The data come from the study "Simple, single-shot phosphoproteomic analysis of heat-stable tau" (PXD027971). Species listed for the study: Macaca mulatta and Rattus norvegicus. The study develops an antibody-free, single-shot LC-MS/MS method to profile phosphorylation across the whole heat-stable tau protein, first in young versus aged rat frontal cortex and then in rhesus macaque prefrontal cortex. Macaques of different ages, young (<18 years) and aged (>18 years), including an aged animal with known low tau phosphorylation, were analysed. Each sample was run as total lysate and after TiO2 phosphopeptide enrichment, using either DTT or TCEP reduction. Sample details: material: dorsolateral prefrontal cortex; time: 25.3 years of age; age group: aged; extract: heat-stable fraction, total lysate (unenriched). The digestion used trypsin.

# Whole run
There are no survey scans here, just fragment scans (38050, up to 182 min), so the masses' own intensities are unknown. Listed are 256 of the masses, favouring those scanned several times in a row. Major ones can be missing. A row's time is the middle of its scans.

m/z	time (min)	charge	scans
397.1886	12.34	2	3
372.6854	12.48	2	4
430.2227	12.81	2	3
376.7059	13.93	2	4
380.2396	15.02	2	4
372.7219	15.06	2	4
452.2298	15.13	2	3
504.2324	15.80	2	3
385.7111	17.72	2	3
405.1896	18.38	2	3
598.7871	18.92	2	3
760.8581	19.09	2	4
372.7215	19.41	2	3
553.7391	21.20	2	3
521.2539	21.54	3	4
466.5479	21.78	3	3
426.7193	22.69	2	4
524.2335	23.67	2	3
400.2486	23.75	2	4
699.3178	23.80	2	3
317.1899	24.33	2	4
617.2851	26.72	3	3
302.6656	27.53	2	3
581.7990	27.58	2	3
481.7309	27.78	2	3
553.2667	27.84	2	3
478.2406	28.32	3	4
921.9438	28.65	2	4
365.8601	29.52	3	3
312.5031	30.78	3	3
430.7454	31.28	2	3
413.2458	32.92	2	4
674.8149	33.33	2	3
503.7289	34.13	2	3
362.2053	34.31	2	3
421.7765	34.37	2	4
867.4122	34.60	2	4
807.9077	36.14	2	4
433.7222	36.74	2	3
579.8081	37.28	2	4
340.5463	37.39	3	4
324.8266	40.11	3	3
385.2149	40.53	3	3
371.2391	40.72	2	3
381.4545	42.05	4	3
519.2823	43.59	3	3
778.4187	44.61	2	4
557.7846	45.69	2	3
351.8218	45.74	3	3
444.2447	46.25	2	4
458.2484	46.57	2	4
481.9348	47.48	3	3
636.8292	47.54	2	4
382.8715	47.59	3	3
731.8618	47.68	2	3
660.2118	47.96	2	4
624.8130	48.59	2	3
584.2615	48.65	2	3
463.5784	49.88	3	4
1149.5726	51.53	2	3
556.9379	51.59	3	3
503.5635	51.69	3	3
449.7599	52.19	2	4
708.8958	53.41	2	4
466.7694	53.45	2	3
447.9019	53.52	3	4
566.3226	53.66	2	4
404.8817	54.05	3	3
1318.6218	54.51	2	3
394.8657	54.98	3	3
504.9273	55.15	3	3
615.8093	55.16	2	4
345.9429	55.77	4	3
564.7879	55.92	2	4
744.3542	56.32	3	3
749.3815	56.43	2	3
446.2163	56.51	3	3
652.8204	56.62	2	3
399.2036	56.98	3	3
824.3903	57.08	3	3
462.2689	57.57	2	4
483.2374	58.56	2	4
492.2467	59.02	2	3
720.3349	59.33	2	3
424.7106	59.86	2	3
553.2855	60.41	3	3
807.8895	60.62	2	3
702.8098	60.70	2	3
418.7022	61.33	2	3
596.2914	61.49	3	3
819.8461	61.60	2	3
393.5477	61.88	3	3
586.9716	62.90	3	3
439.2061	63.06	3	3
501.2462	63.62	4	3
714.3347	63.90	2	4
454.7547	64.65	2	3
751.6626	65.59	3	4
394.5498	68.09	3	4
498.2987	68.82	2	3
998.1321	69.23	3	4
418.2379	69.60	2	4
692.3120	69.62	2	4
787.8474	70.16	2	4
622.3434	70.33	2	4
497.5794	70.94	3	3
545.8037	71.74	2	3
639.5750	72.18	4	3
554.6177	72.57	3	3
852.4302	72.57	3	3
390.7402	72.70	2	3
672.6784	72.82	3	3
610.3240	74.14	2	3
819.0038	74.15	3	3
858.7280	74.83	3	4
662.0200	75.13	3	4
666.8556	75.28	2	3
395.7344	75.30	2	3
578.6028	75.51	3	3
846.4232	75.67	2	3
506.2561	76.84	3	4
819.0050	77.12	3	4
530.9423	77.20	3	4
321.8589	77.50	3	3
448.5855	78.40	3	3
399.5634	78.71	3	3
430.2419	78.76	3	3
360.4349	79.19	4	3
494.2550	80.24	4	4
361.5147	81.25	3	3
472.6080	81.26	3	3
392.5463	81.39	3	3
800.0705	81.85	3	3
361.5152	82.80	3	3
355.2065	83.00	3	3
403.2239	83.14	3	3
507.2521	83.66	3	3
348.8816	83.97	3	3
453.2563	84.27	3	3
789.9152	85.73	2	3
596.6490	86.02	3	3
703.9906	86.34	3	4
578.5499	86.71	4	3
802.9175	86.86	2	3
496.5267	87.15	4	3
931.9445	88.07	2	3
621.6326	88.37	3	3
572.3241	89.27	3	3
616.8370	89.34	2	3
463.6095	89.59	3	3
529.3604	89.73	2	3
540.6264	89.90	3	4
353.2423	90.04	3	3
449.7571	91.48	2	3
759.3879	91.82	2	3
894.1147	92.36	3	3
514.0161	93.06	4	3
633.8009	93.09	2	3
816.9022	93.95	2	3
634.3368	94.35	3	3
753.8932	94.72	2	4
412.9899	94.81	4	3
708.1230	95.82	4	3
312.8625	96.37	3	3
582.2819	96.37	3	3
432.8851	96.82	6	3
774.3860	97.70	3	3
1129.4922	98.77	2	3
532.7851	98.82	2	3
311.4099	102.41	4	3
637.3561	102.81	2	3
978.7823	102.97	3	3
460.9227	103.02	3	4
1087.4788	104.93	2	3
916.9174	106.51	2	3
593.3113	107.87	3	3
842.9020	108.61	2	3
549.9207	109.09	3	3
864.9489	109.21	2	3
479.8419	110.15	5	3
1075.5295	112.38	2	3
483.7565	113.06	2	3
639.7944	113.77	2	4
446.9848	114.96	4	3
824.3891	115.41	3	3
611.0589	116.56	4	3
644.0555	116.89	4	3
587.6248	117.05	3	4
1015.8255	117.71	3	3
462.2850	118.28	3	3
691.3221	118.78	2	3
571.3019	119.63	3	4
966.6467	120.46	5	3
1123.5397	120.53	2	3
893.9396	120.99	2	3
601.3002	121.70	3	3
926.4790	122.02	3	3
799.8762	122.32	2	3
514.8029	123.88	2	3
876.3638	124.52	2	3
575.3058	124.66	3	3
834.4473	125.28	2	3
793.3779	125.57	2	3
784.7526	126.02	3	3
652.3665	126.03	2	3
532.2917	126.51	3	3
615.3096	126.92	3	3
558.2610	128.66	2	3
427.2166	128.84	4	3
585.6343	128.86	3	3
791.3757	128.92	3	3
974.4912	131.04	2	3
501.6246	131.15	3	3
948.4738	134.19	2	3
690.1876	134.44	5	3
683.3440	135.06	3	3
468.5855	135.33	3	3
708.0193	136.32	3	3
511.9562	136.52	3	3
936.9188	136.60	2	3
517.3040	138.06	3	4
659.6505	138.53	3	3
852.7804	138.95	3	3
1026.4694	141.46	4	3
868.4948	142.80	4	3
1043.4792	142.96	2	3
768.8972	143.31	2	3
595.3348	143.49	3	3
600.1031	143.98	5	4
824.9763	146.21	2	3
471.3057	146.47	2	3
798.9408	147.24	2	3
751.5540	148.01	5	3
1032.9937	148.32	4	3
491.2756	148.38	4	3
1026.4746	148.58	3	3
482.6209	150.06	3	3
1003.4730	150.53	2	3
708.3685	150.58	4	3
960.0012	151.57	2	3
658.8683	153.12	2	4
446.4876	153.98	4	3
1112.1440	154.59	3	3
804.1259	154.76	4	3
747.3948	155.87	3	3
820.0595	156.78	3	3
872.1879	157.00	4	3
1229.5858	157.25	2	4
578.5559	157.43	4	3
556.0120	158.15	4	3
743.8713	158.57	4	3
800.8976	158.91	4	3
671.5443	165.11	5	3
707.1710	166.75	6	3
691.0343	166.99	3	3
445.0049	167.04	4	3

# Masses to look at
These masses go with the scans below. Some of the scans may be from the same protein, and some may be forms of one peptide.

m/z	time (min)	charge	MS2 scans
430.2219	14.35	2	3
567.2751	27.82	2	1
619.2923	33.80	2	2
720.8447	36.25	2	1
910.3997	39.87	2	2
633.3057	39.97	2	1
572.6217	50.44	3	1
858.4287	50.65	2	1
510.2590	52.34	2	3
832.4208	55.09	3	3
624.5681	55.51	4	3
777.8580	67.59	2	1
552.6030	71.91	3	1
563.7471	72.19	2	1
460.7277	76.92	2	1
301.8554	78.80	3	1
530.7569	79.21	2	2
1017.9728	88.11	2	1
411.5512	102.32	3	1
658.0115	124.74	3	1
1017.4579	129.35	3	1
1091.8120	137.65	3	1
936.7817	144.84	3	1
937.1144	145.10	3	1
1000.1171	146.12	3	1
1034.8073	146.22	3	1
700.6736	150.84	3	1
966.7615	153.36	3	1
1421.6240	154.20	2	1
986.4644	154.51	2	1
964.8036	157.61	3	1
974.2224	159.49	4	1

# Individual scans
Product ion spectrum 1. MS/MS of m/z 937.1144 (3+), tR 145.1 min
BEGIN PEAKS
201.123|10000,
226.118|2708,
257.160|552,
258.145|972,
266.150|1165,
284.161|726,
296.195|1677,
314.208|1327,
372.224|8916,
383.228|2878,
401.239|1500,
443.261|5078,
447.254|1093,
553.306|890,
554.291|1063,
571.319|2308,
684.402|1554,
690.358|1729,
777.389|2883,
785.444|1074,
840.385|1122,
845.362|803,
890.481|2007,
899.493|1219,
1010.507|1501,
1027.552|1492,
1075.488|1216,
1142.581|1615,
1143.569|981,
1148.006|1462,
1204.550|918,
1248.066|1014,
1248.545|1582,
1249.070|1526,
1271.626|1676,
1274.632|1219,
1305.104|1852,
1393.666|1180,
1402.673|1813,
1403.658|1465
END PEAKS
Match: TVLSLFDEEEDKMEDQNTIQAPQK picked at isotope +1 - almost certain, 99%
Source protein: FAM21/CAPZIP domain-containing protein (LOC719082, F7FAX7)
Ions assigned:
201.123 → b2
226.118 → internal PQ
257.160 → y2-18
258.145 → y2-17
296.195 → b3-18
314.208 → b3
372.224 → y3
383.228 → b4-18
401.239 → b4
443.261 → y4
554.291 → y5-17
571.319 → y5
684.402 → y6
785.444 → y7
899.493 → y8
1027.552 → y9
1142.581 → y10
1148.006 → y19^2
1204.550 → y20^2
1248.066 → y21^2
1271.626 → y11
1402.673 → y12

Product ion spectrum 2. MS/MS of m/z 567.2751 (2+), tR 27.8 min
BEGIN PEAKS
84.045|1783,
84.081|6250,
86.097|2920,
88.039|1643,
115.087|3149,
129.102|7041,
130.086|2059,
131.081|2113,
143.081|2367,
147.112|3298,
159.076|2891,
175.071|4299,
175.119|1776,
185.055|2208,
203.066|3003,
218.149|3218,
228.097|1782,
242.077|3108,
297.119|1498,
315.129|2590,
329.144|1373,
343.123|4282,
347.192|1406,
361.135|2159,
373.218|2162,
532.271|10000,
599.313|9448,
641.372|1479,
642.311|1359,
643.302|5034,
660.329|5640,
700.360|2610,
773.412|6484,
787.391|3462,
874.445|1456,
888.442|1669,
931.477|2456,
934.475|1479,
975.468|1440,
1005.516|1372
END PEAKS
Match: DSGTLQGQEAK - almost certain, 99%
Source protein: FAM21/CAPZIP domain-containing protein (LOC719082, F7FAX7)
Ions assigned:
84.045 → E-18 immonium
84.081 → K-17 immonium
86.097 → L/I immonium
88.039 → a1
129.102 → y1-18
130.086 → y1-17
131.081 → internal GT-28
147.112 → y1
159.076 → internal GT
175.071 → a2
185.055 → b2-18
203.066 → b2
218.149 → y2
242.077 → b3-18
297.119 → internal GQE-18
315.129 → internal GQE
329.144 → internal QEA
343.123 → b4-18
347.192 → y3
361.135 → b4
532.271 → y5
643.302 → y6-17
660.329 → y6
773.412 → y7
931.477 → y9

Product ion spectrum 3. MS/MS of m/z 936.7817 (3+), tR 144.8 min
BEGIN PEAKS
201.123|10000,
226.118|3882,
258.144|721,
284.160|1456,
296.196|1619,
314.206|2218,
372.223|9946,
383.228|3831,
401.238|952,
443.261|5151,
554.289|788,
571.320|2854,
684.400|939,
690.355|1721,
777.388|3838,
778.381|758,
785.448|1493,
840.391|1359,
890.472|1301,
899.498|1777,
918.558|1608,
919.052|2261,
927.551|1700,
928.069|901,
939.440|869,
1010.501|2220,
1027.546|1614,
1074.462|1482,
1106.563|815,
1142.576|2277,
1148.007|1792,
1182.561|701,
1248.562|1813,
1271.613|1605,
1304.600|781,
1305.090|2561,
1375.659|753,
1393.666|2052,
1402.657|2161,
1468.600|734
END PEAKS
Match: TVLSLFDEEEDKMEDQNTIQAPQK - almost certain, 99%
Source protein: FAM21/CAPZIP domain-containing protein (LOC719082, F7FAX7)
Ions assigned:
201.123 → b2
226.118 → internal PQ
258.144 → y2-17
296.196 → b3-18
314.206 → b3
372.223 → y3
383.228 → b4-18
401.238 → b4
443.261 → y4
554.289 → y5-17
571.320 → y5
684.400 → y6
785.448 → y7
899.498 → y8
1027.546 → y9
1074.462 → y18^2
1142.576 → y10
1148.007 → y19^2
1271.613 → y11
1304.600 → y22^2
1402.657 → y12

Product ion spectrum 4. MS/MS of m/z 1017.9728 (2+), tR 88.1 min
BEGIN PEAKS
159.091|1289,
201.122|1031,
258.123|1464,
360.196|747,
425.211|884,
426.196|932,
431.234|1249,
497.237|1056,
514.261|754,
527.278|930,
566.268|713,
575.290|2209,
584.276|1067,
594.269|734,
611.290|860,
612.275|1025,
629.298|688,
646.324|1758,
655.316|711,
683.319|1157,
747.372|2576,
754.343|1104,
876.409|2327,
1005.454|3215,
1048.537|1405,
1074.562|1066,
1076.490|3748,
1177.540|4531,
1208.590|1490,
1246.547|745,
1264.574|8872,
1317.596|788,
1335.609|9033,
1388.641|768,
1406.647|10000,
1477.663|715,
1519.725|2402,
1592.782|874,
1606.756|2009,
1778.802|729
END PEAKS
Match: WAGNSLAASTAEETAGSAQGR - almost certain, 99%
Source protein: Laminin subunit beta-2 (LAMB2, I0FRM8)
Ions assigned:
159.091 → W immonium
201.122 → internal SL
258.123 → b2
360.196 → y3
431.234 → y4
575.290 → y6
611.290 → b6-18
612.275 → b6-17
629.298 → b6
646.324 → y7
683.319 → b7-17
747.372 → y8
754.343 → b8-17
876.409 → y9
1005.454 → y10
1076.490 → y11
1177.540 → y12
1246.547 → y13-18
1264.574 → y13
1317.596 → y14-18
1335.609 → y14
1388.641 → y15-18
1406.647 → y15
1519.725 → y16
1606.756 → y17

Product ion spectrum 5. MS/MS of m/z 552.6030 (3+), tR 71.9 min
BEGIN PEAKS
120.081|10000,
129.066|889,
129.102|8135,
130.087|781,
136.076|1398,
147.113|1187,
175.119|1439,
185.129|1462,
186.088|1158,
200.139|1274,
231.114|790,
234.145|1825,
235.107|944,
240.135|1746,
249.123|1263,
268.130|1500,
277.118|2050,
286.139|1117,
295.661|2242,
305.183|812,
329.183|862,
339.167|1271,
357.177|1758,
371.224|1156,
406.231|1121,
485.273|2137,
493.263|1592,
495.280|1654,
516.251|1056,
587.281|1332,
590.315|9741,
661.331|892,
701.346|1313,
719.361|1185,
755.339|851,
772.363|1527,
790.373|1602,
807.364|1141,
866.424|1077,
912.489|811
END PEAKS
Match: EKFEAGQFEPSTAKS - almost certain, 99%
Source protein: Cytochrome c oxidase assembly factor 6 homolog (EGK_02123, A0A8J8YG66)
Ions assigned:
120.081 → F immonium
129.066 → internal AG
186.088 → internal GQ
200.139 → internal AK
234.145 → y2
240.135 → b2-18
249.123 → internal FE-28
268.130 → internal PST-18
277.118 → internal FE
286.139 → internal PST
295.661 → y6^2
305.183 → y3
357.177 → internal PSTA
406.231 → y4
485.273 → internal PSTAK
493.263 → y5
516.251 → b4-18
587.281 → b5-18
590.315 → y6
701.346 → y7-18
719.361 → y7
772.363 → b7-18
790.373 → b7
866.424 → y8

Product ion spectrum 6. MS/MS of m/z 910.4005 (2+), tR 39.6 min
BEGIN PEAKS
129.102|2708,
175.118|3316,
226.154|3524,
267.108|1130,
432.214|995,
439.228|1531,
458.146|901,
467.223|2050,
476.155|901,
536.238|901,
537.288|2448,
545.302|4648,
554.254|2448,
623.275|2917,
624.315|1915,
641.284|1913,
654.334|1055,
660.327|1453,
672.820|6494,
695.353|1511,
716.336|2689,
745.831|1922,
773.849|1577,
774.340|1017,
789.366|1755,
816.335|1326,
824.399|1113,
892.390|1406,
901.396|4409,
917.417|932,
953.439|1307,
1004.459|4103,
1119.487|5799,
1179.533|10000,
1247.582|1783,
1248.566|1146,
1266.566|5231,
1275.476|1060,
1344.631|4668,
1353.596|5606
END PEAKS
Match: GTDDSPKDSQEDLQER - almost certain, 99%
Source protein: Transcription elongation factor A protein-like 3 (TCEAL3, H9FQJ4)
Ions assigned:
175.118 → y1
226.154 → internal PK
432.214 → y3
458.146 → b5-18
476.155 → b5
545.302 → y4
660.327 → y5
672.820 → y11^2
716.336 → y12^2
773.849 → y13^2
789.366 → y6
816.335 → b8
901.396 → precursor-18^2
917.417 → y7
1004.459 → y8
1119.487 → y9
1247.582 → y10
1275.476 → b12
1344.631 → y11
Probably co-isolated: LSEHSSPEEEASPHQR, charge 2, m/z 910.42; its peaks: b4 467.223, y4 537.288, b5 554.254, y5 624.315, b6 641.284, y6 695.353, y7 824.399, y8 953.439, y10 1179.533, y11 1266.566, y12 1353.596

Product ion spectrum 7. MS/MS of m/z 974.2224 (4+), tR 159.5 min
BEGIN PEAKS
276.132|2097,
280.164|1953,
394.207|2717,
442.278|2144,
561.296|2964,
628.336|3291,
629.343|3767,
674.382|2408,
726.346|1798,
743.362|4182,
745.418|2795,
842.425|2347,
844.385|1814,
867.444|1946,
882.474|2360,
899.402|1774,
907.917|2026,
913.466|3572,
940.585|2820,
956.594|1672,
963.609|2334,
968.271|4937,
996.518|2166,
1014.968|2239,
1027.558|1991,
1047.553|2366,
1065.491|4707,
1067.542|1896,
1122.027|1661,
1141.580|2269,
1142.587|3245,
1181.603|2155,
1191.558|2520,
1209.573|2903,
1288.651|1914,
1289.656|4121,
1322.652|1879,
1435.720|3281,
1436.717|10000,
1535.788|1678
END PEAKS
Match: EIGEATEHLTQLEAELTDVQDENFNANHALSGLER - highly likely, 90%
Source protein: Laminin subunit beta-2 (LAMB2, I0FRM8)
Ions assigned:
561.296 → y5
674.382 → y6
726.346 → b13^2
745.418 → y7
882.474 → y8
899.402 → y16-17^2
907.917 → y16^2
996.518 → y9
1014.968 → y18^2
1065.491 → y19^2
1067.542 → y10
1122.027 → y20^2
1181.603 → y11
1191.558 → b11-18
1209.573 → b11
1322.652 → b12
Probably co-isolated: VNPTVFFDIAVDGEPLGR, charge 2, m/z 973.51; its peaks: y4 442.278, y6 628.336, y7 743.362, y9 913.466, y11 1141.580, y12 1288.651, y13 1435.720

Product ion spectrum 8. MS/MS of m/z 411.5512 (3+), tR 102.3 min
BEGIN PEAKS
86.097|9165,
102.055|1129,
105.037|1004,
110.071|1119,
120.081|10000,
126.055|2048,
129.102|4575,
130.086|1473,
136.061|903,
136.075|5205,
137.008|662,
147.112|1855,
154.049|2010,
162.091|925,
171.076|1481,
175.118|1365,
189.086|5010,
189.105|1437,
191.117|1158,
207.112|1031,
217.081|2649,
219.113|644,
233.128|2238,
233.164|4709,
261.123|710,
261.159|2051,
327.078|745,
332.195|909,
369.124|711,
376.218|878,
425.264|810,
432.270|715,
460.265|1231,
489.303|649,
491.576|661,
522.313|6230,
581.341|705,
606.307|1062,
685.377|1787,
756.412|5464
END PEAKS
Match: SEFIAYPHLR - almost certain, 99%
Source protein: Cytochrome c oxidase subunit (LOC696956, A0A5F8AMM7)
Ions assigned:
86.097 → L/I immonium
102.055 → E immonium
110.071 → H immonium
120.081 → F immonium
136.075 → Y immonium
175.118 → y1
189.086 → a2
217.081 → b2
233.128 → internal YP-28
233.164 → internal FI-28
261.123 → internal YP
261.159 → internal FI
332.195 → internal FIA
425.264 → y3
522.313 → y4
685.377 → y5
756.412 → y6

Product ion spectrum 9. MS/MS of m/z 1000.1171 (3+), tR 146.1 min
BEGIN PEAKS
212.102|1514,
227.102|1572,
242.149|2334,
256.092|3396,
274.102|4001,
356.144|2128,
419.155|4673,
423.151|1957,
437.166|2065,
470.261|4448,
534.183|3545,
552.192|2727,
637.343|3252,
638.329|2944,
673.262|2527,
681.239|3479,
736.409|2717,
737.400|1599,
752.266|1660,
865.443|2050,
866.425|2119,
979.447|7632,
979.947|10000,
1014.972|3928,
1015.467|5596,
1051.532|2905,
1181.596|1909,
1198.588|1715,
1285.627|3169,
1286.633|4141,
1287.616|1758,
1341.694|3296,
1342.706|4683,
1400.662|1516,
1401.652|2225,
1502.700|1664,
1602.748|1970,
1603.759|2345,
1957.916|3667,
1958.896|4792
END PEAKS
Match: [Acetyl]-MSVTYDDSVGVEVSSDSFWEVGNYKR - highly likely, 90%
Source protein: Protein kinase C and casein kinase substrate in neurons 2 protein (Pacsin2, Q9QY17, Rattus norvegicus)
Ions assigned:
437.166 → internal SDSF
637.343 → y5
736.409 → y6
865.443 → y7
979.947 → y17^2
1051.532 → y8
1181.596 → y9-17
1198.588 → y9
1285.627 → y10
1286.633 → y10 isotope
1400.662 → y11
1958.896 → y17

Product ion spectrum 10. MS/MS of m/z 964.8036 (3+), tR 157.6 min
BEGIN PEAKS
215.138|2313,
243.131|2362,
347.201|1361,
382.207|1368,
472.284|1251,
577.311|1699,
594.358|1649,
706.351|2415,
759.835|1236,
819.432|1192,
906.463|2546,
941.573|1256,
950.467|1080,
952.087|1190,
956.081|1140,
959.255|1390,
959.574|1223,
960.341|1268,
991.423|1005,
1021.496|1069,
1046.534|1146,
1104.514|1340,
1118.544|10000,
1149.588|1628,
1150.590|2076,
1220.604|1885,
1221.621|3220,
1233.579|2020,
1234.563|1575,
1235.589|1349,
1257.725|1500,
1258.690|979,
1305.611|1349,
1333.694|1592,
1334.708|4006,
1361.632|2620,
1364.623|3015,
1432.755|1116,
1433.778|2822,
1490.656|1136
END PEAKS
Match: ELVQSVKDFLN[Deamidated]QEGADPDSIEMVATR - about even, 45%; ELVQSVKDFLNQEGADPDSIEMVATR picked at isotope +1 - less likely, 30%; ELVQSVKDFLNQ[Deamidated]EGADPDSIEMVATR - less likely, 10%
Source protein: Laminin subunit beta-2 (LAMB2, I0FRM8)
Ions assigned (best match):
215.138 → a2
243.131 → b2
347.201 → y3
577.311 → y5
706.351 → y6
819.432 → y7
906.463 → y8
1021.496 → y9
1046.534 → b9
1118.544 → y10
1233.579 → y11
1361.632 → y13
1490.656 → y14

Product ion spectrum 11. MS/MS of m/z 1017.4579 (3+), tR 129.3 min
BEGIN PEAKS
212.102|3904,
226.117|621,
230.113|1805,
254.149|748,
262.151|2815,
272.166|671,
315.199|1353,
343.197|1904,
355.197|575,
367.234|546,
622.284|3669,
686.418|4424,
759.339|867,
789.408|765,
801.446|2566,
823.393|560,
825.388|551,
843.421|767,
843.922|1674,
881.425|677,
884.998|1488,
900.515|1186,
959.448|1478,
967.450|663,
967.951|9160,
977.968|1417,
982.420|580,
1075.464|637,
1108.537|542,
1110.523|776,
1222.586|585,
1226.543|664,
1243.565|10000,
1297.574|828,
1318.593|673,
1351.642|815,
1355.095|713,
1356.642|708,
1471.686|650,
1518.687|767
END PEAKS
Match: ASALLFSSDEEDQWN[Deamidated]IPASQTHSASDSR - more likely than not, 75%; ASALLFSSDEEDQWNIPASQTHSASDSR picked at isotope +1 - less likely, 10%
Source protein: FAM21/CAPZIP domain-containing protein (LOC719082, F7FAX7)
Ions assigned (best match):
212.102 → b3-18
230.113 → b3
262.151 → y2
343.197 → b4
622.284 → y6
759.339 → y7
1075.464 → y10
1226.543 → y12-17
1243.565 → y12
1356.642 → y13
1471.686 → y14

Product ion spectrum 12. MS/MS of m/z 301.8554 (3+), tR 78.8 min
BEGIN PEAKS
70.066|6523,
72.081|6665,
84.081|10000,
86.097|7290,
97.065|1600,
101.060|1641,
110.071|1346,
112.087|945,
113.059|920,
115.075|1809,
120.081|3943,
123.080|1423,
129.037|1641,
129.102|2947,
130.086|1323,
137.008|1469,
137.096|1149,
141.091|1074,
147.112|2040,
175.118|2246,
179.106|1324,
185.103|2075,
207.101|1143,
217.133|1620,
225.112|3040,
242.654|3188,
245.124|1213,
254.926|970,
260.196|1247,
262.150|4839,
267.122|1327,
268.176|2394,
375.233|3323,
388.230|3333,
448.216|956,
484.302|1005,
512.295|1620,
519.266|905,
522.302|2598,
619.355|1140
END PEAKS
Match: KRPFLSR - almost certain, 99%
Source protein: Cytochrome b-c1 complex subunit Rieske, mitochondrial (LOC700087, G7NLE4)
Ions assigned:
70.066 → P immonium
84.081 → K-17 immonium
86.097 → L/I immonium
112.087 → R-17 immonium
120.081 → F immonium
175.118 → y1
245.124 → y2-17
262.150 → y2
268.176 → b2-17
375.233 → y3
388.230 → y6^2
512.295 → b4-17
522.302 → y4
619.355 → y5

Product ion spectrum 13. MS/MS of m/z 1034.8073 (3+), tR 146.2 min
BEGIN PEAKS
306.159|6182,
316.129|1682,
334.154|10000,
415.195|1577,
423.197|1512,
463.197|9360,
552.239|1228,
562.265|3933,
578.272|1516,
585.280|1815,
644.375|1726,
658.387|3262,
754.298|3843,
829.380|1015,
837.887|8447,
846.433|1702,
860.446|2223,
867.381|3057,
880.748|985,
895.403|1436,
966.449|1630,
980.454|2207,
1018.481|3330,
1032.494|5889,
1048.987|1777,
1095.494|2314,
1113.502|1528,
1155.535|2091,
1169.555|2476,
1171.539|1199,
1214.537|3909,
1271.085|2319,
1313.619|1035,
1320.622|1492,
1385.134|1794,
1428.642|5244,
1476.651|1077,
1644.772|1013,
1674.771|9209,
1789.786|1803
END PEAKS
Match: FWEVISDEHGIDPTGSYHGDSDLQLER - more likely than not, 80%; FWEVISDEHGIDPTGTYHGDSDLQLDR - less likely, 5%
Source protein: Tubulin beta-2A chain (Tubb2a, P85108, Rattus norvegicus) (or a close relative), if the peptide is right
Ions assigned (best match):
306.159 → a2
316.129 → internal WE
334.154 → b2
415.195 → internal WEV
423.197 → internal HGID
463.197 → b3
562.265 → b4
585.280 → y10^2
658.387 → y5
829.380 → y15-17^2
837.887 → y15^2
860.446 → y7
880.748 → y24^3
895.403 → y16^2
980.454 → y18^2
1032.494 → y9
1048.987 → y19^2
1113.502 → y20^2
1169.555 → y10
1214.537 → y22^2
1271.085 → y23^2
1313.619 → b11
1320.622 → y24^2
1385.134 → y25^2
1428.642 → b12
1674.771 → y15
1789.786 → y16

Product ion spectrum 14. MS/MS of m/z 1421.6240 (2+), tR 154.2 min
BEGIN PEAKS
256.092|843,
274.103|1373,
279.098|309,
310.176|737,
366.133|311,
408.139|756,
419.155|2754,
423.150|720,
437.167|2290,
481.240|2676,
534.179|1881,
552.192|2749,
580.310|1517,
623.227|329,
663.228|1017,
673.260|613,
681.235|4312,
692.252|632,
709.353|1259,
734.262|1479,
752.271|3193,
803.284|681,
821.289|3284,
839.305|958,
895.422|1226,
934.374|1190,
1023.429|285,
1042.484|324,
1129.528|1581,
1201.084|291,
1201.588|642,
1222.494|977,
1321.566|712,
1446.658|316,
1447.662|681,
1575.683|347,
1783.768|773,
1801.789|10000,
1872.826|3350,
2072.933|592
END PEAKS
Compared with scan 9, this peptide measures about 156.10 Da lighter. Moved by the same mass: that scan's y5 to 481.240 (y4 here), y6 to 580.310 (y5 here), y7 to 709.353 (y6 here), y8 to 895.422 (y7 here), y9 to 1042.484 (y8 here).
Match: [Acetyl]-MSVTYDDSVGVEVSSDSFWEVGNYK - highly likely, 90%
Source protein: Protein kinase C and casein kinase substrate in neurons 2 protein (Pacsin2, Q9QY17, Rattus norvegicus)
Ions assigned:
310.176 → y2
481.240 → y4
580.310 → y5
709.353 → y6
895.422 → y7
1042.484 → y8
1129.528 → y9

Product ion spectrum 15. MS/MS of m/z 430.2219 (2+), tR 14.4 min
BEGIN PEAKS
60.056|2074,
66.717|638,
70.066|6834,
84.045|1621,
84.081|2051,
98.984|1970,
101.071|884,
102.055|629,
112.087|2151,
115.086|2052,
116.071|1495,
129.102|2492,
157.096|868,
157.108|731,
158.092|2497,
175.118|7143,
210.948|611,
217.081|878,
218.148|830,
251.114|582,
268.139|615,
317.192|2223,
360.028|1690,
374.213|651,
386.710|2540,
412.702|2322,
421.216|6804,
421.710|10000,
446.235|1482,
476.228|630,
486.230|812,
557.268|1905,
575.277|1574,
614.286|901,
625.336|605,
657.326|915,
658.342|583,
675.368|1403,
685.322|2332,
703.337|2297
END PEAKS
Match: unidentified

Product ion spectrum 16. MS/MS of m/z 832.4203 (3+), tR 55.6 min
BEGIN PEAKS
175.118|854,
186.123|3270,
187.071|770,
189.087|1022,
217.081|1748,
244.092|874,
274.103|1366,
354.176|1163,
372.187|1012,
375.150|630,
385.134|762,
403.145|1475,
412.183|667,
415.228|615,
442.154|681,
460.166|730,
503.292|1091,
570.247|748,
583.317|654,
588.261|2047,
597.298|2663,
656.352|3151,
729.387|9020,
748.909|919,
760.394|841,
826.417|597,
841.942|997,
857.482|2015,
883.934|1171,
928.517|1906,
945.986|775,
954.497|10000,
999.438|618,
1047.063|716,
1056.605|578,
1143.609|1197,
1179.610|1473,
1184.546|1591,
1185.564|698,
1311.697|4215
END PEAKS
Match: SEGEGKPQGEGKPASQAKPESQLR - almost certain, 99%
Source protein: Transcription elongation factor A protein-like 3 (TCEAL3, H9FQJ4)
Ions assigned:
175.118 → y1
186.123 → internal GK
187.071 → internal EG
189.087 → a2
217.081 → b2
244.092 → internal GEG
274.103 → b3
372.187 → internal GEGK
375.150 → a4
385.134 → b4-18
403.145 → b4
412.183 → internal PQGE
415.228 → internal SQAK
442.154 → b5-18
460.166 → b5
503.292 → y4
570.247 → b6-18
583.317 → internal PASQAK
588.261 → b6
597.298 → internal PQGEGK
656.352 → y12^2
729.387 → y6
748.909 → y14^2
760.394 → y22^3
826.417 → precursor-18^3
841.942 → y16^2
857.482 → y7
883.934 → b18^2
928.517 → y8
945.986 → y18-17^2
954.497 → y18^2
999.438 → b10
1047.063 → y20^2
1143.609 → y10
1184.546 → b12
1311.697 → y12

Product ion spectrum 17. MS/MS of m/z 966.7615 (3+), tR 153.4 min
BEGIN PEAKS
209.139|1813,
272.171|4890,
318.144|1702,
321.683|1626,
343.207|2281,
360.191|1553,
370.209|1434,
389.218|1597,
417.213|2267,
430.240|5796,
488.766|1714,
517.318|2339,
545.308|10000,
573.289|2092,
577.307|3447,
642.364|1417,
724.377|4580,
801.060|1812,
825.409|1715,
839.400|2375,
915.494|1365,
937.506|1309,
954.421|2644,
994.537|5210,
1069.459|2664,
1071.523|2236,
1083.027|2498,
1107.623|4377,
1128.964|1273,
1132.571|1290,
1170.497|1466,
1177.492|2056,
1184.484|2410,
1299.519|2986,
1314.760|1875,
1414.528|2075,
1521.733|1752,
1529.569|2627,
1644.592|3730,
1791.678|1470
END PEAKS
Match: KGPYVPPPTGLFDDDDDDDDFFSAPR - almost certain, 99%
Source protein: FAM21/CAPZIP domain-containing protein (LOC719082, F7FAX7)
Ions assigned:
272.171 → y2
318.144 → internal GPY
321.683 → b6^2
343.207 → y3
360.191 → internal PYV
370.209 → b7^2
417.213 → internal GPYV
430.240 → y4
488.766 → b10-18^2
545.308 → b5
577.307 → y5
642.364 → b6
724.377 → y6
839.400 → y7
937.506 → b9
954.421 → y8
994.537 → b10
1069.459 → y9
1107.623 → b11
1128.964 → y20^2
1177.492 → y21^2
1184.484 → y10
1299.519 → y11
1414.528 → y12
1529.569 → y13
1644.592 → y14
1791.678 → y15

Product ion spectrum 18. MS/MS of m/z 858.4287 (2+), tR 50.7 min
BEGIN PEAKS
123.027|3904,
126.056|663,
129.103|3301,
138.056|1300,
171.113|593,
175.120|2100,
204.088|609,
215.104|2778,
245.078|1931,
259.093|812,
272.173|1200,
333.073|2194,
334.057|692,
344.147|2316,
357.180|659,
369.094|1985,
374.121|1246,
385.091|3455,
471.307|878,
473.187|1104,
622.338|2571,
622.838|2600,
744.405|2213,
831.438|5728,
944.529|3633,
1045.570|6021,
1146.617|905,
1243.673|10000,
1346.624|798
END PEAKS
Match: VDEEPTTLSSGEAKPR - almost certain, 99%
Source protein: FAM21/CAPZIP domain-containing protein (LOC719082, F7FAX7)
Ions assigned:
175.120 → y1
215.104 → b2
245.078 → internal DE
259.093 → internal EE
272.173 → y2
344.147 → b3
374.121 → internal DEE
471.307 → y4
473.187 → b4
622.338 → y12^2
622.838 → y12^2 isotope
744.405 → y7
831.438 → y8
944.529 → y9
1045.570 → y10
1146.617 → y11
1243.673 → y12

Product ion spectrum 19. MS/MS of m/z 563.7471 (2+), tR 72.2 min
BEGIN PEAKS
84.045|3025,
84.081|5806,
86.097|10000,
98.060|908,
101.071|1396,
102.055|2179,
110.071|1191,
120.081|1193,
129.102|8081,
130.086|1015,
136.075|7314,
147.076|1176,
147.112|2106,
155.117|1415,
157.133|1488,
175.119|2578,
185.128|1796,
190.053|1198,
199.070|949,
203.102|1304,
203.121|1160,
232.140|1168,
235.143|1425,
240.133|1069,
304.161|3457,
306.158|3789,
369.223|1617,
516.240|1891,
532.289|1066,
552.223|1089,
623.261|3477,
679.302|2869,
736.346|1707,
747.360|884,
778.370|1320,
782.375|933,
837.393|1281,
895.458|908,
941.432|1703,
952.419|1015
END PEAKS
Match: SSDTLAMDMR - almost certain, 99%
Source protein: BAT2 N-terminal domain-containing protein (EGK_07267, A0A8J8XXK6)
Ions assigned:
86.097 → L/I immonium
147.076 → a2
175.119 → y1
306.158 → y2
552.223 → y4
623.261 → y5
736.346 → y6
837.393 → y7
952.419 → y8
Probably co-isolated: IAYVYPDER, charge 2, m/z 563.28; its peaks: b2 185.128, y2 304.161, y4 516.240, y5 679.302, y6 778.370, y7 941.432

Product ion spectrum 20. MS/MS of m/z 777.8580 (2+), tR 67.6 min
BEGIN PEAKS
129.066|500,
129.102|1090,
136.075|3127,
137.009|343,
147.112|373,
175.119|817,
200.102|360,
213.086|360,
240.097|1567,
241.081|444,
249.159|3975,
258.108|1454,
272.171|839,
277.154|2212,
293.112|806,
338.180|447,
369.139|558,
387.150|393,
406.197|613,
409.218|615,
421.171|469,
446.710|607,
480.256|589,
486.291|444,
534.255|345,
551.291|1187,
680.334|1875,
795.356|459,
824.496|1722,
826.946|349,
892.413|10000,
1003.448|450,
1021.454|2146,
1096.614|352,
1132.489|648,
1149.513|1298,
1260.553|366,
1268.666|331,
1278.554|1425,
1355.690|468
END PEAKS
Match: LYEQEPDEAAAYR - almost certain, 99%
Source protein: Amyloid beta A4 protein-binding family A member 1 (APBA1, H9FTT1)
Ions assigned:
136.075 → Y immonium
175.119 → y1
213.086 → internal PD
240.097 → internal EQ-18
249.159 → a2
258.108 → internal EQ
277.154 → b2
293.112 → internal YE
338.180 → y2
369.139 → internal EQE-18
387.150 → internal EQE
406.197 → b3
409.218 → y3
421.171 → internal YEQ
446.710 → y8^2
480.256 → y4
534.255 → b4
551.291 → y5
680.334 → y6
795.356 → y7
892.413 → y8
1003.448 → y9-18
1021.454 → y9
1132.489 → y10-17
1149.513 → y10
1260.553 → y11-18
1278.554 → y11

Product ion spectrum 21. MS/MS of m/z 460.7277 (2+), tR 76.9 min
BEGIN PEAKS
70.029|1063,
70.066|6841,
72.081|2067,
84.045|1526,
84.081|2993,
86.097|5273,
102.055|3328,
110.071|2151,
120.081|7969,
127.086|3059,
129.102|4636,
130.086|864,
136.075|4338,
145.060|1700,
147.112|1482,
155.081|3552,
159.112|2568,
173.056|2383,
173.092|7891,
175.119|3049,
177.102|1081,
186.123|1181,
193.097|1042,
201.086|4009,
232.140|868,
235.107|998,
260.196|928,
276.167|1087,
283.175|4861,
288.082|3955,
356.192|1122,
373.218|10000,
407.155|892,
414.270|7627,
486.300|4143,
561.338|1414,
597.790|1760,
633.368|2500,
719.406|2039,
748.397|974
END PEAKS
Match: N[Deamidated]GDFLPTR - almost certain, 98%
Source protein: 26S proteasome non-ATPase regulatory subunit 4 (EGK_01256, G7MDK1)
Ions assigned:
70.066 → P immonium
86.097 → L/I immonium
120.081 → F immonium
145.060 → a2
173.056 → b2
175.119 → y1
276.167 → y2
288.082 → b3
356.192 → y3-17
373.218 → y3
486.300 → y4
633.368 → y5
748.397 → y6

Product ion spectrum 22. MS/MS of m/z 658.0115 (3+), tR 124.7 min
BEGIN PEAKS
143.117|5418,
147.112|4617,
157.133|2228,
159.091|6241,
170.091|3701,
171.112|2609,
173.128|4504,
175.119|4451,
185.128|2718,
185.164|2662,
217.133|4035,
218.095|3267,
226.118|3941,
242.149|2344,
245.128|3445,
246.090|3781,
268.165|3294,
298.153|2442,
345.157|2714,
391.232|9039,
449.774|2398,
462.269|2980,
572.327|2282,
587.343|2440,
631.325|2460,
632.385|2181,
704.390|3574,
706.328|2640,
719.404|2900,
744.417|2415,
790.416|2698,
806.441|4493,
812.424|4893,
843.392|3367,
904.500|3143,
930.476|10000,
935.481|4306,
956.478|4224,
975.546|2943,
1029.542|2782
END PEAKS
Match: GLWKPETPQESSGLAPFK - almost certain, 99%
Source protein: FAM21/CAPZIP domain-containing protein (LOC719082, F7FAX7)
Ions assigned:
143.117 → a2
147.112 → y1
159.091 → W immonium
171.112 → b2
242.149 → internal GLA
391.232 → y3
462.269 → y4
631.325 → y12^2
719.404 → y7
806.441 → y8
812.424 → b7
935.481 → y9

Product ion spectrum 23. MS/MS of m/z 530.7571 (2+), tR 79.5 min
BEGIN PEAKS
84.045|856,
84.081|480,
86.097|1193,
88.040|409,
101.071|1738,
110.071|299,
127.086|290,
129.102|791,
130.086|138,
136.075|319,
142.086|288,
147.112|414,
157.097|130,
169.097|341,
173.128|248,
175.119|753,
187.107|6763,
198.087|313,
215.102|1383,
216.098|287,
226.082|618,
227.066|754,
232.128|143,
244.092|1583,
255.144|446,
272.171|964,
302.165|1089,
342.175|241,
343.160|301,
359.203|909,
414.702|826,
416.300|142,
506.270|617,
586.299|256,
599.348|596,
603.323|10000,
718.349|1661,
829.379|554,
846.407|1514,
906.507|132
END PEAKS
Match: DVQDPFSPR - almost certain, 99%
Source protein: Transcription elongation factor A protein-like 3 (TCEAL3, H9FQJ4)
Ions assigned:
84.045 → Q-17 immonium
88.040 → a1
101.071 → Q immonium
175.119 → y1
187.107 → a2
215.102 → b2
216.098 → internal QD-28
244.092 → internal QD
255.144 → y2-17
272.171 → y2
302.165 → y5^2
342.175 → y3-17
343.160 → b3
359.203 → y3
414.702 → y7-18^2
506.270 → y4
586.299 → y5-17
603.323 → y5
718.349 → y6
829.379 → y7-17
846.407 → y7

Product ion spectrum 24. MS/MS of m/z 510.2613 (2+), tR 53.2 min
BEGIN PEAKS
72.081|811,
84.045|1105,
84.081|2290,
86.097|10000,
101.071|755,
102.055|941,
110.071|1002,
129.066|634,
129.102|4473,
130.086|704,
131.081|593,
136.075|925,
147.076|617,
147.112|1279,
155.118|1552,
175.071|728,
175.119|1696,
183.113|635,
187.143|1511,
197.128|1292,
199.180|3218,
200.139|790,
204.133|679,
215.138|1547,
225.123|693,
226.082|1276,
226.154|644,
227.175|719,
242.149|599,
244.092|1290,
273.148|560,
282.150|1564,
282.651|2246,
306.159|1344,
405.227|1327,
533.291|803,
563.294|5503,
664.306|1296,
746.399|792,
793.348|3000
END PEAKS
Match: LIETQMER - highly likely, 85%; LLEEMTQR - less likely, 5%
Source protein: CCR4-NOT transcription complex subunit 3 (CNOT3, A0A1D5R6S1)
Ions assigned (best match):
84.045 → E-18 immonium
86.097 → L/I immonium
101.071 → Q immonium
102.055 → E immonium
175.119 → y1
199.180 → a2
227.175 → b2
664.306 → y5
793.348 → y6

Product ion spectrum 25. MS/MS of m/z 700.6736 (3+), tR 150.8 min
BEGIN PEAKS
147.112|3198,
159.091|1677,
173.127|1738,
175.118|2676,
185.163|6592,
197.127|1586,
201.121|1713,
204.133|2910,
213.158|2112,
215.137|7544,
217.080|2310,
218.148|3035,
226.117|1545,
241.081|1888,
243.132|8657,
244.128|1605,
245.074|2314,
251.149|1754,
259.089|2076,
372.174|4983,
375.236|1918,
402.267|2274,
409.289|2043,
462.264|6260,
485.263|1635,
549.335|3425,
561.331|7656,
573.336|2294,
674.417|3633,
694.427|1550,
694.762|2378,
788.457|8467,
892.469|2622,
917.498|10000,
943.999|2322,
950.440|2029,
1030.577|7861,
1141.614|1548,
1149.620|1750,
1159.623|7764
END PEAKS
Match: KTSLFEEDEEDDLFAIAK - highly likely, 90%
Source protein: FAM21/CAPZIP domain-containing protein (LOC719082, F7FAX7)
Ions assigned:
147.112 → y1
201.121 → y2-17
218.148 → y2
402.267 → y4
549.335 → y5
892.469 → y8
950.440 → b8
Probably co-isolated: LEELENLVSSLR, charge 2, m/z 701.38; its peaks: y1 175.118, b2 243.132, b3 372.174, y4 462.264, y5 561.331, y6 674.417, y7 788.457, y8 917.498, y9 1030.577, y10 1159.623

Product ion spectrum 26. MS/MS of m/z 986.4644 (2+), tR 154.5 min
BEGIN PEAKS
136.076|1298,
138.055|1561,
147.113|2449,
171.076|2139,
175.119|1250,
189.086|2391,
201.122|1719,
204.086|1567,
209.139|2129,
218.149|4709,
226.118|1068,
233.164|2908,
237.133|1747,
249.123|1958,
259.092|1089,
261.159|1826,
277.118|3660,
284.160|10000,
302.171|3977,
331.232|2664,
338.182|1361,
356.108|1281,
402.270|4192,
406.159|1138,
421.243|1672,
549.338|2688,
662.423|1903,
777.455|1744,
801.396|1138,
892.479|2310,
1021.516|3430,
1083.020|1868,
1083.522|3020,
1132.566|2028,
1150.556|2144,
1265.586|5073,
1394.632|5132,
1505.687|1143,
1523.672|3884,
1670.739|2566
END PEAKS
Compared with scan 25, the neutral mass is about 128.08 Da lighter. The peaks in common include scan 25's y1, y2, y4, y5 and y8.
Match: TSLFEEDEEDDLFAIAK - highly likely, 90%
Source protein: FAM21/CAPZIP domain-containing protein (LOC719082, F7FAX7)
Ions assigned:
147.113 → y1
171.076 → b2-18
189.086 → b2
201.122 → y2-17
218.149 → y2
233.164 → internal LF-28
249.123 → internal FE-28
259.092 → internal EE
261.159 → internal LF
277.118 → internal FE
284.160 → b3-18
302.171 → b3
331.232 → y3
402.270 → y4
406.159 → internal FEE
549.338 → y5
662.423 → y6
777.455 → y7
892.479 → y8
1021.516 → y9
1150.556 → y10
1265.586 → y11
1394.632 → y12
1523.672 → y13
1670.739 → y14

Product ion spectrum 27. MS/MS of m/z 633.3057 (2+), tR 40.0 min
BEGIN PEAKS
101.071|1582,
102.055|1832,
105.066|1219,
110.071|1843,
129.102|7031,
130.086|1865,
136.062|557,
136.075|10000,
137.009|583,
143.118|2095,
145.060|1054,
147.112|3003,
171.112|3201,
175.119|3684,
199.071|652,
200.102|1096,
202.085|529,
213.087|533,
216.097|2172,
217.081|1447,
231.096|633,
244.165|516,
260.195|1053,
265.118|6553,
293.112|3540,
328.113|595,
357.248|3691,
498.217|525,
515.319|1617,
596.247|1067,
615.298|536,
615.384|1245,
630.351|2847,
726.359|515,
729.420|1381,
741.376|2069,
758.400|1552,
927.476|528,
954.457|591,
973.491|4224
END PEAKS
Match: YESQQN[Deamidated]GTPLK - almost certain, 99%
Source protein: BAT2 N-terminal domain-containing protein (EGK_07267, A0A8J8XXK6)
Ions assigned:
101.071 → Q immonium
102.055 → E immonium
129.102 → y1-18
130.086 → y1-17
136.075 → Y immonium
147.112 → y1
199.071 → internal ES-18
216.097 → internal SQ
217.081 → internal ES
260.195 → y2
265.118 → a2
293.112 → b2
357.248 → y3
515.319 → y5
630.351 → y6
741.376 → y7-17
758.400 → y7
973.491 → y9

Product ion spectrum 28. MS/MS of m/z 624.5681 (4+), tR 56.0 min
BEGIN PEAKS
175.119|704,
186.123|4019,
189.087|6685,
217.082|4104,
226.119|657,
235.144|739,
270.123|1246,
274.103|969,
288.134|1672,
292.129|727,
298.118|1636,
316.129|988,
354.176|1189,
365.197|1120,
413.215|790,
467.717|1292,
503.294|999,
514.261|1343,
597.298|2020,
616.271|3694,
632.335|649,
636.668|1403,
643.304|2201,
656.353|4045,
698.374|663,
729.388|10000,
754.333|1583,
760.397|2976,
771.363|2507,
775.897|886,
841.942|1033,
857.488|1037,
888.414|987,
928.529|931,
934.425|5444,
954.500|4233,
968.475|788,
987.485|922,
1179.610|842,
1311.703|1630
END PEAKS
Same neutral mass as scan 16, in a different charge state and at about the same time. The peaks in common include that scan's y4, y6, y7, y12, y12^2, y16^2, y18^2 and y22^3.
Match: SEGEGKPQGEGKPASQAKPESQLR - almost certain, 99%
Source protein: Transcription elongation factor A protein-like 3 (TCEAL3, H9FQJ4)
Ions assigned:
175.119 → y1
186.123 → internal GK
189.087 → a2
217.082 → b2
226.119 → internal PQ
274.103 → b3
365.197 → y6^2
503.294 → y4
597.298 → internal PQGEGK
632.335 → y5
636.668 → y18^3
656.353 → y12^2
698.374 → y20^3
729.388 → y6
760.397 → y22^3
841.942 → y16^2
857.488 → y7
954.500 → y18^2
1311.703 → y12
Probably co-isolated: EWYQETHEK, charge 2, m/z 625.28; its peaks: b2 316.129, y3 413.215, y4 514.261, y5 643.304, y6 771.363, y7 934.425

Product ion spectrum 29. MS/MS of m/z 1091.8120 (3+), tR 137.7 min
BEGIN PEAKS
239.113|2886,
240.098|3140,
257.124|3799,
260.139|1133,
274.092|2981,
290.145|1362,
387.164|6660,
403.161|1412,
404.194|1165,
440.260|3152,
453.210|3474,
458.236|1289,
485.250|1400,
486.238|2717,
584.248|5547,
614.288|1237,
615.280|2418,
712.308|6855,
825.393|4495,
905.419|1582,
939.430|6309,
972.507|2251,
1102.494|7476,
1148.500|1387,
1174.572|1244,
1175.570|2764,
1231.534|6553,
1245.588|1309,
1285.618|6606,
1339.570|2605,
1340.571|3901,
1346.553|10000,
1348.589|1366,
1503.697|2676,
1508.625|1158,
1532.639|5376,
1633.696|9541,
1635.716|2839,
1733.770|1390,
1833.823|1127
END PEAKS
Match: QQFVEYDKNGDDTVTWDEYNIQMYDR picked at isotope +1 - highly likely, 85%; QQFVEYDKN[Deamidated]GDDTVTWDEYNIQMYDR - less likely, 10%
Source protein: Reticulocalbin-3 (RCN2, A0A1D5QPK9)
Ions assigned (best match):
239.113 → b2-18
240.098 → b2-17
257.124 → b2
290.145 → y2
387.164 → b3-17
403.161 → internal TWD
404.194 → b3
453.210 → y3
485.250 → b4-18
486.238 → b4-17
584.248 → y4
614.288 → b5-18
615.280 → b5-17
712.308 → y5
825.393 → y6
939.430 → y7
1102.494 → y8
1231.534 → y9
1346.553 → y10
1508.625 → y24^2
1532.639 → y11
1633.696 → y12
1833.823 → y14

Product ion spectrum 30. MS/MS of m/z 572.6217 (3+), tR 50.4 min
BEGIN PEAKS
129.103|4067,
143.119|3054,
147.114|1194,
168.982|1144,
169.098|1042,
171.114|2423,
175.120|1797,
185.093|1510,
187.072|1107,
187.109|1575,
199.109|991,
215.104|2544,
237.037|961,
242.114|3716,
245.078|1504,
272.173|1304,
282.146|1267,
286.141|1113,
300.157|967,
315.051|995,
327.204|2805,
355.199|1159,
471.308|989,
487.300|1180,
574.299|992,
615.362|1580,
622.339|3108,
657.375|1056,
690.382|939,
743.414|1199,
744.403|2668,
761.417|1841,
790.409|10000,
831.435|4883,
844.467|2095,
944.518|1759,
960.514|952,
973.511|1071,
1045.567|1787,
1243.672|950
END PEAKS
Same neutral mass as scan 18, in a different charge state and at about the same time. Recurring here: scan 18's y2, y4, y7, y8, y9, y10, y12 and y12^2.
Match: VDEEPTTLSSGEAKPR - almost certain, 99%
Source protein: FAM21/CAPZIP domain-containing protein (LOC719082, F7FAX7)
Ions assigned:
175.120 → y1
187.109 → a2
215.104 → b2
272.173 → y2
282.146 → internal PTT-18
300.157 → internal PTT
471.308 → y4
622.339 → y12^2
657.375 → y6
744.403 → y7
831.435 → y8
944.518 → y9
1045.567 → y10
1243.672 → y12
Probably co-isolated: SPGLPTSTSAAR, charge 2, m/z 572.80; its peaks: b2 185.093, b3 242.114, b4 355.199, y8 790.409, y10 960.514

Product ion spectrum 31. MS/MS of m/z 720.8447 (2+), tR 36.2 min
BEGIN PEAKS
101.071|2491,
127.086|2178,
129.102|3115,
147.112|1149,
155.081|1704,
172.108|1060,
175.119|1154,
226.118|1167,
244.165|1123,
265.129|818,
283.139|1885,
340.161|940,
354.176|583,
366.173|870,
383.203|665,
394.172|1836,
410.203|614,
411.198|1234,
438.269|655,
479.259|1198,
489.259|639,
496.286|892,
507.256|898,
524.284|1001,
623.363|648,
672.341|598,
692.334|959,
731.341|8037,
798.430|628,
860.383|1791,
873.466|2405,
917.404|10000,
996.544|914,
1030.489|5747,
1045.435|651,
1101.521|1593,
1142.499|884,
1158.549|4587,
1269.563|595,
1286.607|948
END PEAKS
Match: GPQGALGEP[Oxidation]GNQGSR - more likely than not, 70%
Source protein: Collagen alpha-2(VI) chain (COL6A2, H9YZW0), if the peptide is right
Ions assigned:
101.071 → Q immonium
127.086 → a2
155.081 → b2
175.119 → y1
226.118 → internal PQ
265.129 → b3-18
283.139 → b3
340.161 → b4
354.176 → internal PQGA
366.173 → y7^2
383.203 → a5
394.172 → b5-17
411.198 → b5
496.286 → a6
507.256 → b6-17
524.284 → b6
692.334 → y14^2
731.341 → y7
860.383 → y8
917.404 → y9
1030.489 → y10
1101.521 → y11
1158.549 → y12
1286.607 → y13

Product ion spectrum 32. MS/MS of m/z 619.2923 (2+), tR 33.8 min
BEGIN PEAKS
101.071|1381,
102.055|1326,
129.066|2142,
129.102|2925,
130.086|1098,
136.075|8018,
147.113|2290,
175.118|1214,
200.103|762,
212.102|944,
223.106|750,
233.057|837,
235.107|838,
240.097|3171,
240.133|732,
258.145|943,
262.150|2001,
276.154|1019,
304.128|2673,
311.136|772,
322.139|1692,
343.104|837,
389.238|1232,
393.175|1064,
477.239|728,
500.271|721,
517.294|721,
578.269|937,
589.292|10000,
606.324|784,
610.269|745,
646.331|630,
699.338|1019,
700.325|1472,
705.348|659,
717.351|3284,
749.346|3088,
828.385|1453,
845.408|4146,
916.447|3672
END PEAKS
Match: ASYAQQPTESR - almost certain, 99%
Source protein: Basement membrane-specific heparan sulfate proteoglycan core protein (HSPG2, A0A5F8A9Z8)
Ions assigned:
101.071 → Q immonium
102.055 → E immonium
136.075 → Y immonium
175.118 → y1
200.103 → internal AQ
235.107 → internal YA
262.150 → y2
304.128 → b3-18
322.139 → b3
393.175 → b4
589.292 → y5
699.338 → y6-18
700.325 → y6-17
717.351 → y6
828.385 → y7-17
845.408 → y7
916.447 → y8

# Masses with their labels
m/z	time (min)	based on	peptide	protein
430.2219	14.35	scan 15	unassigned	-
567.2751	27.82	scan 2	DSGTLQGQEAK	FAM21/CAPZIP domain-containing protein (F7FAX7)
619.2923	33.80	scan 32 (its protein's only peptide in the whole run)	ASYAQQPTESR	HSPG2 (rests on one peptide)
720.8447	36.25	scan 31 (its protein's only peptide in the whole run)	GPQGALGEP[Oxidation]GNQGSR (uncertain)	COL6A2, if the peptide is right (rests on one peptide)
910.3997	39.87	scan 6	GTDDSPKDSQEDLQER	TCEAL3
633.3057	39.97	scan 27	YESQQN[Deamidated]GTPLK	BAT2 N-terminal domain-containing protein (A0A8J8XXK6)
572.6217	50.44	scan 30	VDEEPTTLSSGEAKPR	FAM21/CAPZIP domain-containing protein (F7FAX7)
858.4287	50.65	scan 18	VDEEPTTLSSGEAKPR	FAM21/CAPZIP domain-containing protein (F7FAX7)
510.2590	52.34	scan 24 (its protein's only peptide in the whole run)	LIETQMER	CNOT3 (rests on one peptide)
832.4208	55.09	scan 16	SEGEGKPQGEGKPASQAKPESQLR	TCEAL3
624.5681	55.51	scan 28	SEGEGKPQGEGKPASQAKPESQLR	TCEAL3
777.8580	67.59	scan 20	LYEQEPDEAAAYR	APBA1
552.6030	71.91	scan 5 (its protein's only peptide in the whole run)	EKFEAGQFEPSTAKS	Cytochrome c oxidase assembly factor 6 homolog (A0A8J8YG66) (rests on one peptide)
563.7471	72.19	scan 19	SSDTLAMDMR	BAT2 N-terminal domain-containing protein (A0A8J8XXK6)
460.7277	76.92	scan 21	N[Deamidated]GDFLPTR	26S proteasome non-ATPase regulatory subunit 4 (G7MDK1)
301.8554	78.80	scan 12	KRPFLSR	Cytochrome b-c1 complex subunit Rieske, mitochondrial (G7NLE4)
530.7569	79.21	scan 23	DVQDPFSPR	TCEAL3
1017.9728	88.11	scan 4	WAGNSLAASTAEETAGSAQGR	LAMB2
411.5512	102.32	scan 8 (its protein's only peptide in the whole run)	SEFIAYPHLR	Cytochrome c oxidase subunit (A0A5F8AMM7) (rests on one peptide)
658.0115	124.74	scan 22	GLWKPETPQESSGLAPFK	FAM21/CAPZIP domain-containing protein (F7FAX7)
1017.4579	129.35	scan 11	ASALLFSSDEEDQWN[Deamidated]IPASQTHSASDSR (uncertain)	FAM21/CAPZIP domain-containing protein (F7FAX7)
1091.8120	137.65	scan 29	QQFVEYDKNGDDTVTWDEYNIQMYDR picked at isotope +1	RCN2
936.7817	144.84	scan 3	TVLSLFDEEEDKMEDQNTIQAPQK	FAM21/CAPZIP domain-containing protein (F7FAX7)
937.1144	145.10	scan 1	TVLSLFDEEEDKMEDQNTIQAPQK picked at isotope +1	FAM21/CAPZIP domain-containing protein (F7FAX7)
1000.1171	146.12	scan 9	[Acetyl]-MSVTYDDSVGVEVSSDSFWEVGNYKR	Pacsin2
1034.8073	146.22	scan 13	FWEVISDEHGIDPTGSYHGDSDLQLER (uncertain)	Tubb2a (or a close relative), if the peptide is right
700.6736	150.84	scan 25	KTSLFEEDEEDDLFAIAK	FAM21/CAPZIP domain-containing protein (F7FAX7)
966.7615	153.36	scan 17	KGPYVPPPTGLFDDDDDDDDFFSAPR	FAM21/CAPZIP domain-containing protein (F7FAX7)
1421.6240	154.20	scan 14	[Acetyl]-MSVTYDDSVGVEVSSDSFWEVGNYK	Pacsin2
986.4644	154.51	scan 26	TSLFEEDEEDDLFAIAK	FAM21/CAPZIP domain-containing protein (F7FAX7)
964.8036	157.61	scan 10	ELVQSVKDFLN[Deamidated]QEGADPDSIEMVATR (uncertain)	LAMB2
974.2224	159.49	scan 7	EIGEATEHLTQLEAELTDVQDENFNANHALSGLER	LAMB2

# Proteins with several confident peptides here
- Scans 1, 2, 3, 11, 17, 18, 22, 25, 26 and 30: 8 peptides of FAM21/CAPZIP domain-containing protein (LOC719082, F7FAX7). These scans cover residues 305-320, 440-465, 611-638, 645-655, 659-676, 797-820 and 927-944 of its 1335 residues.
- Scans 4, 7 and 10: 3 peptides of Laminin subunit beta-2 (LAMB2, I0FRM8). These scans cover residues 1268-1302, 1514-1539 and 1674-1694 of its 1798 residues.
- Scans 6, 16, 23 and 28: 3 peptides of Transcription elongation factor A protein-like 3 (TCEAL3, H9FQJ4). These scans cover residues 72-95, 117-132 and 168-176 of its 200 residues.
- Scans 9 and 14: 2 peptides of Protein kinase C and casein kinase substrate in neurons 2 protein (Pacsin2, Q9QY17, Rattus norvegicus). These scans cover residues 1-26 of its 488 residues.
- Scans 19 and 27: 2 peptides of BAT2 N-terminal domain-containing protein (EGK_07267, A0A8J8XXK6). These scans cover residues 765-774 and 1456-1466 of its 2229 residues.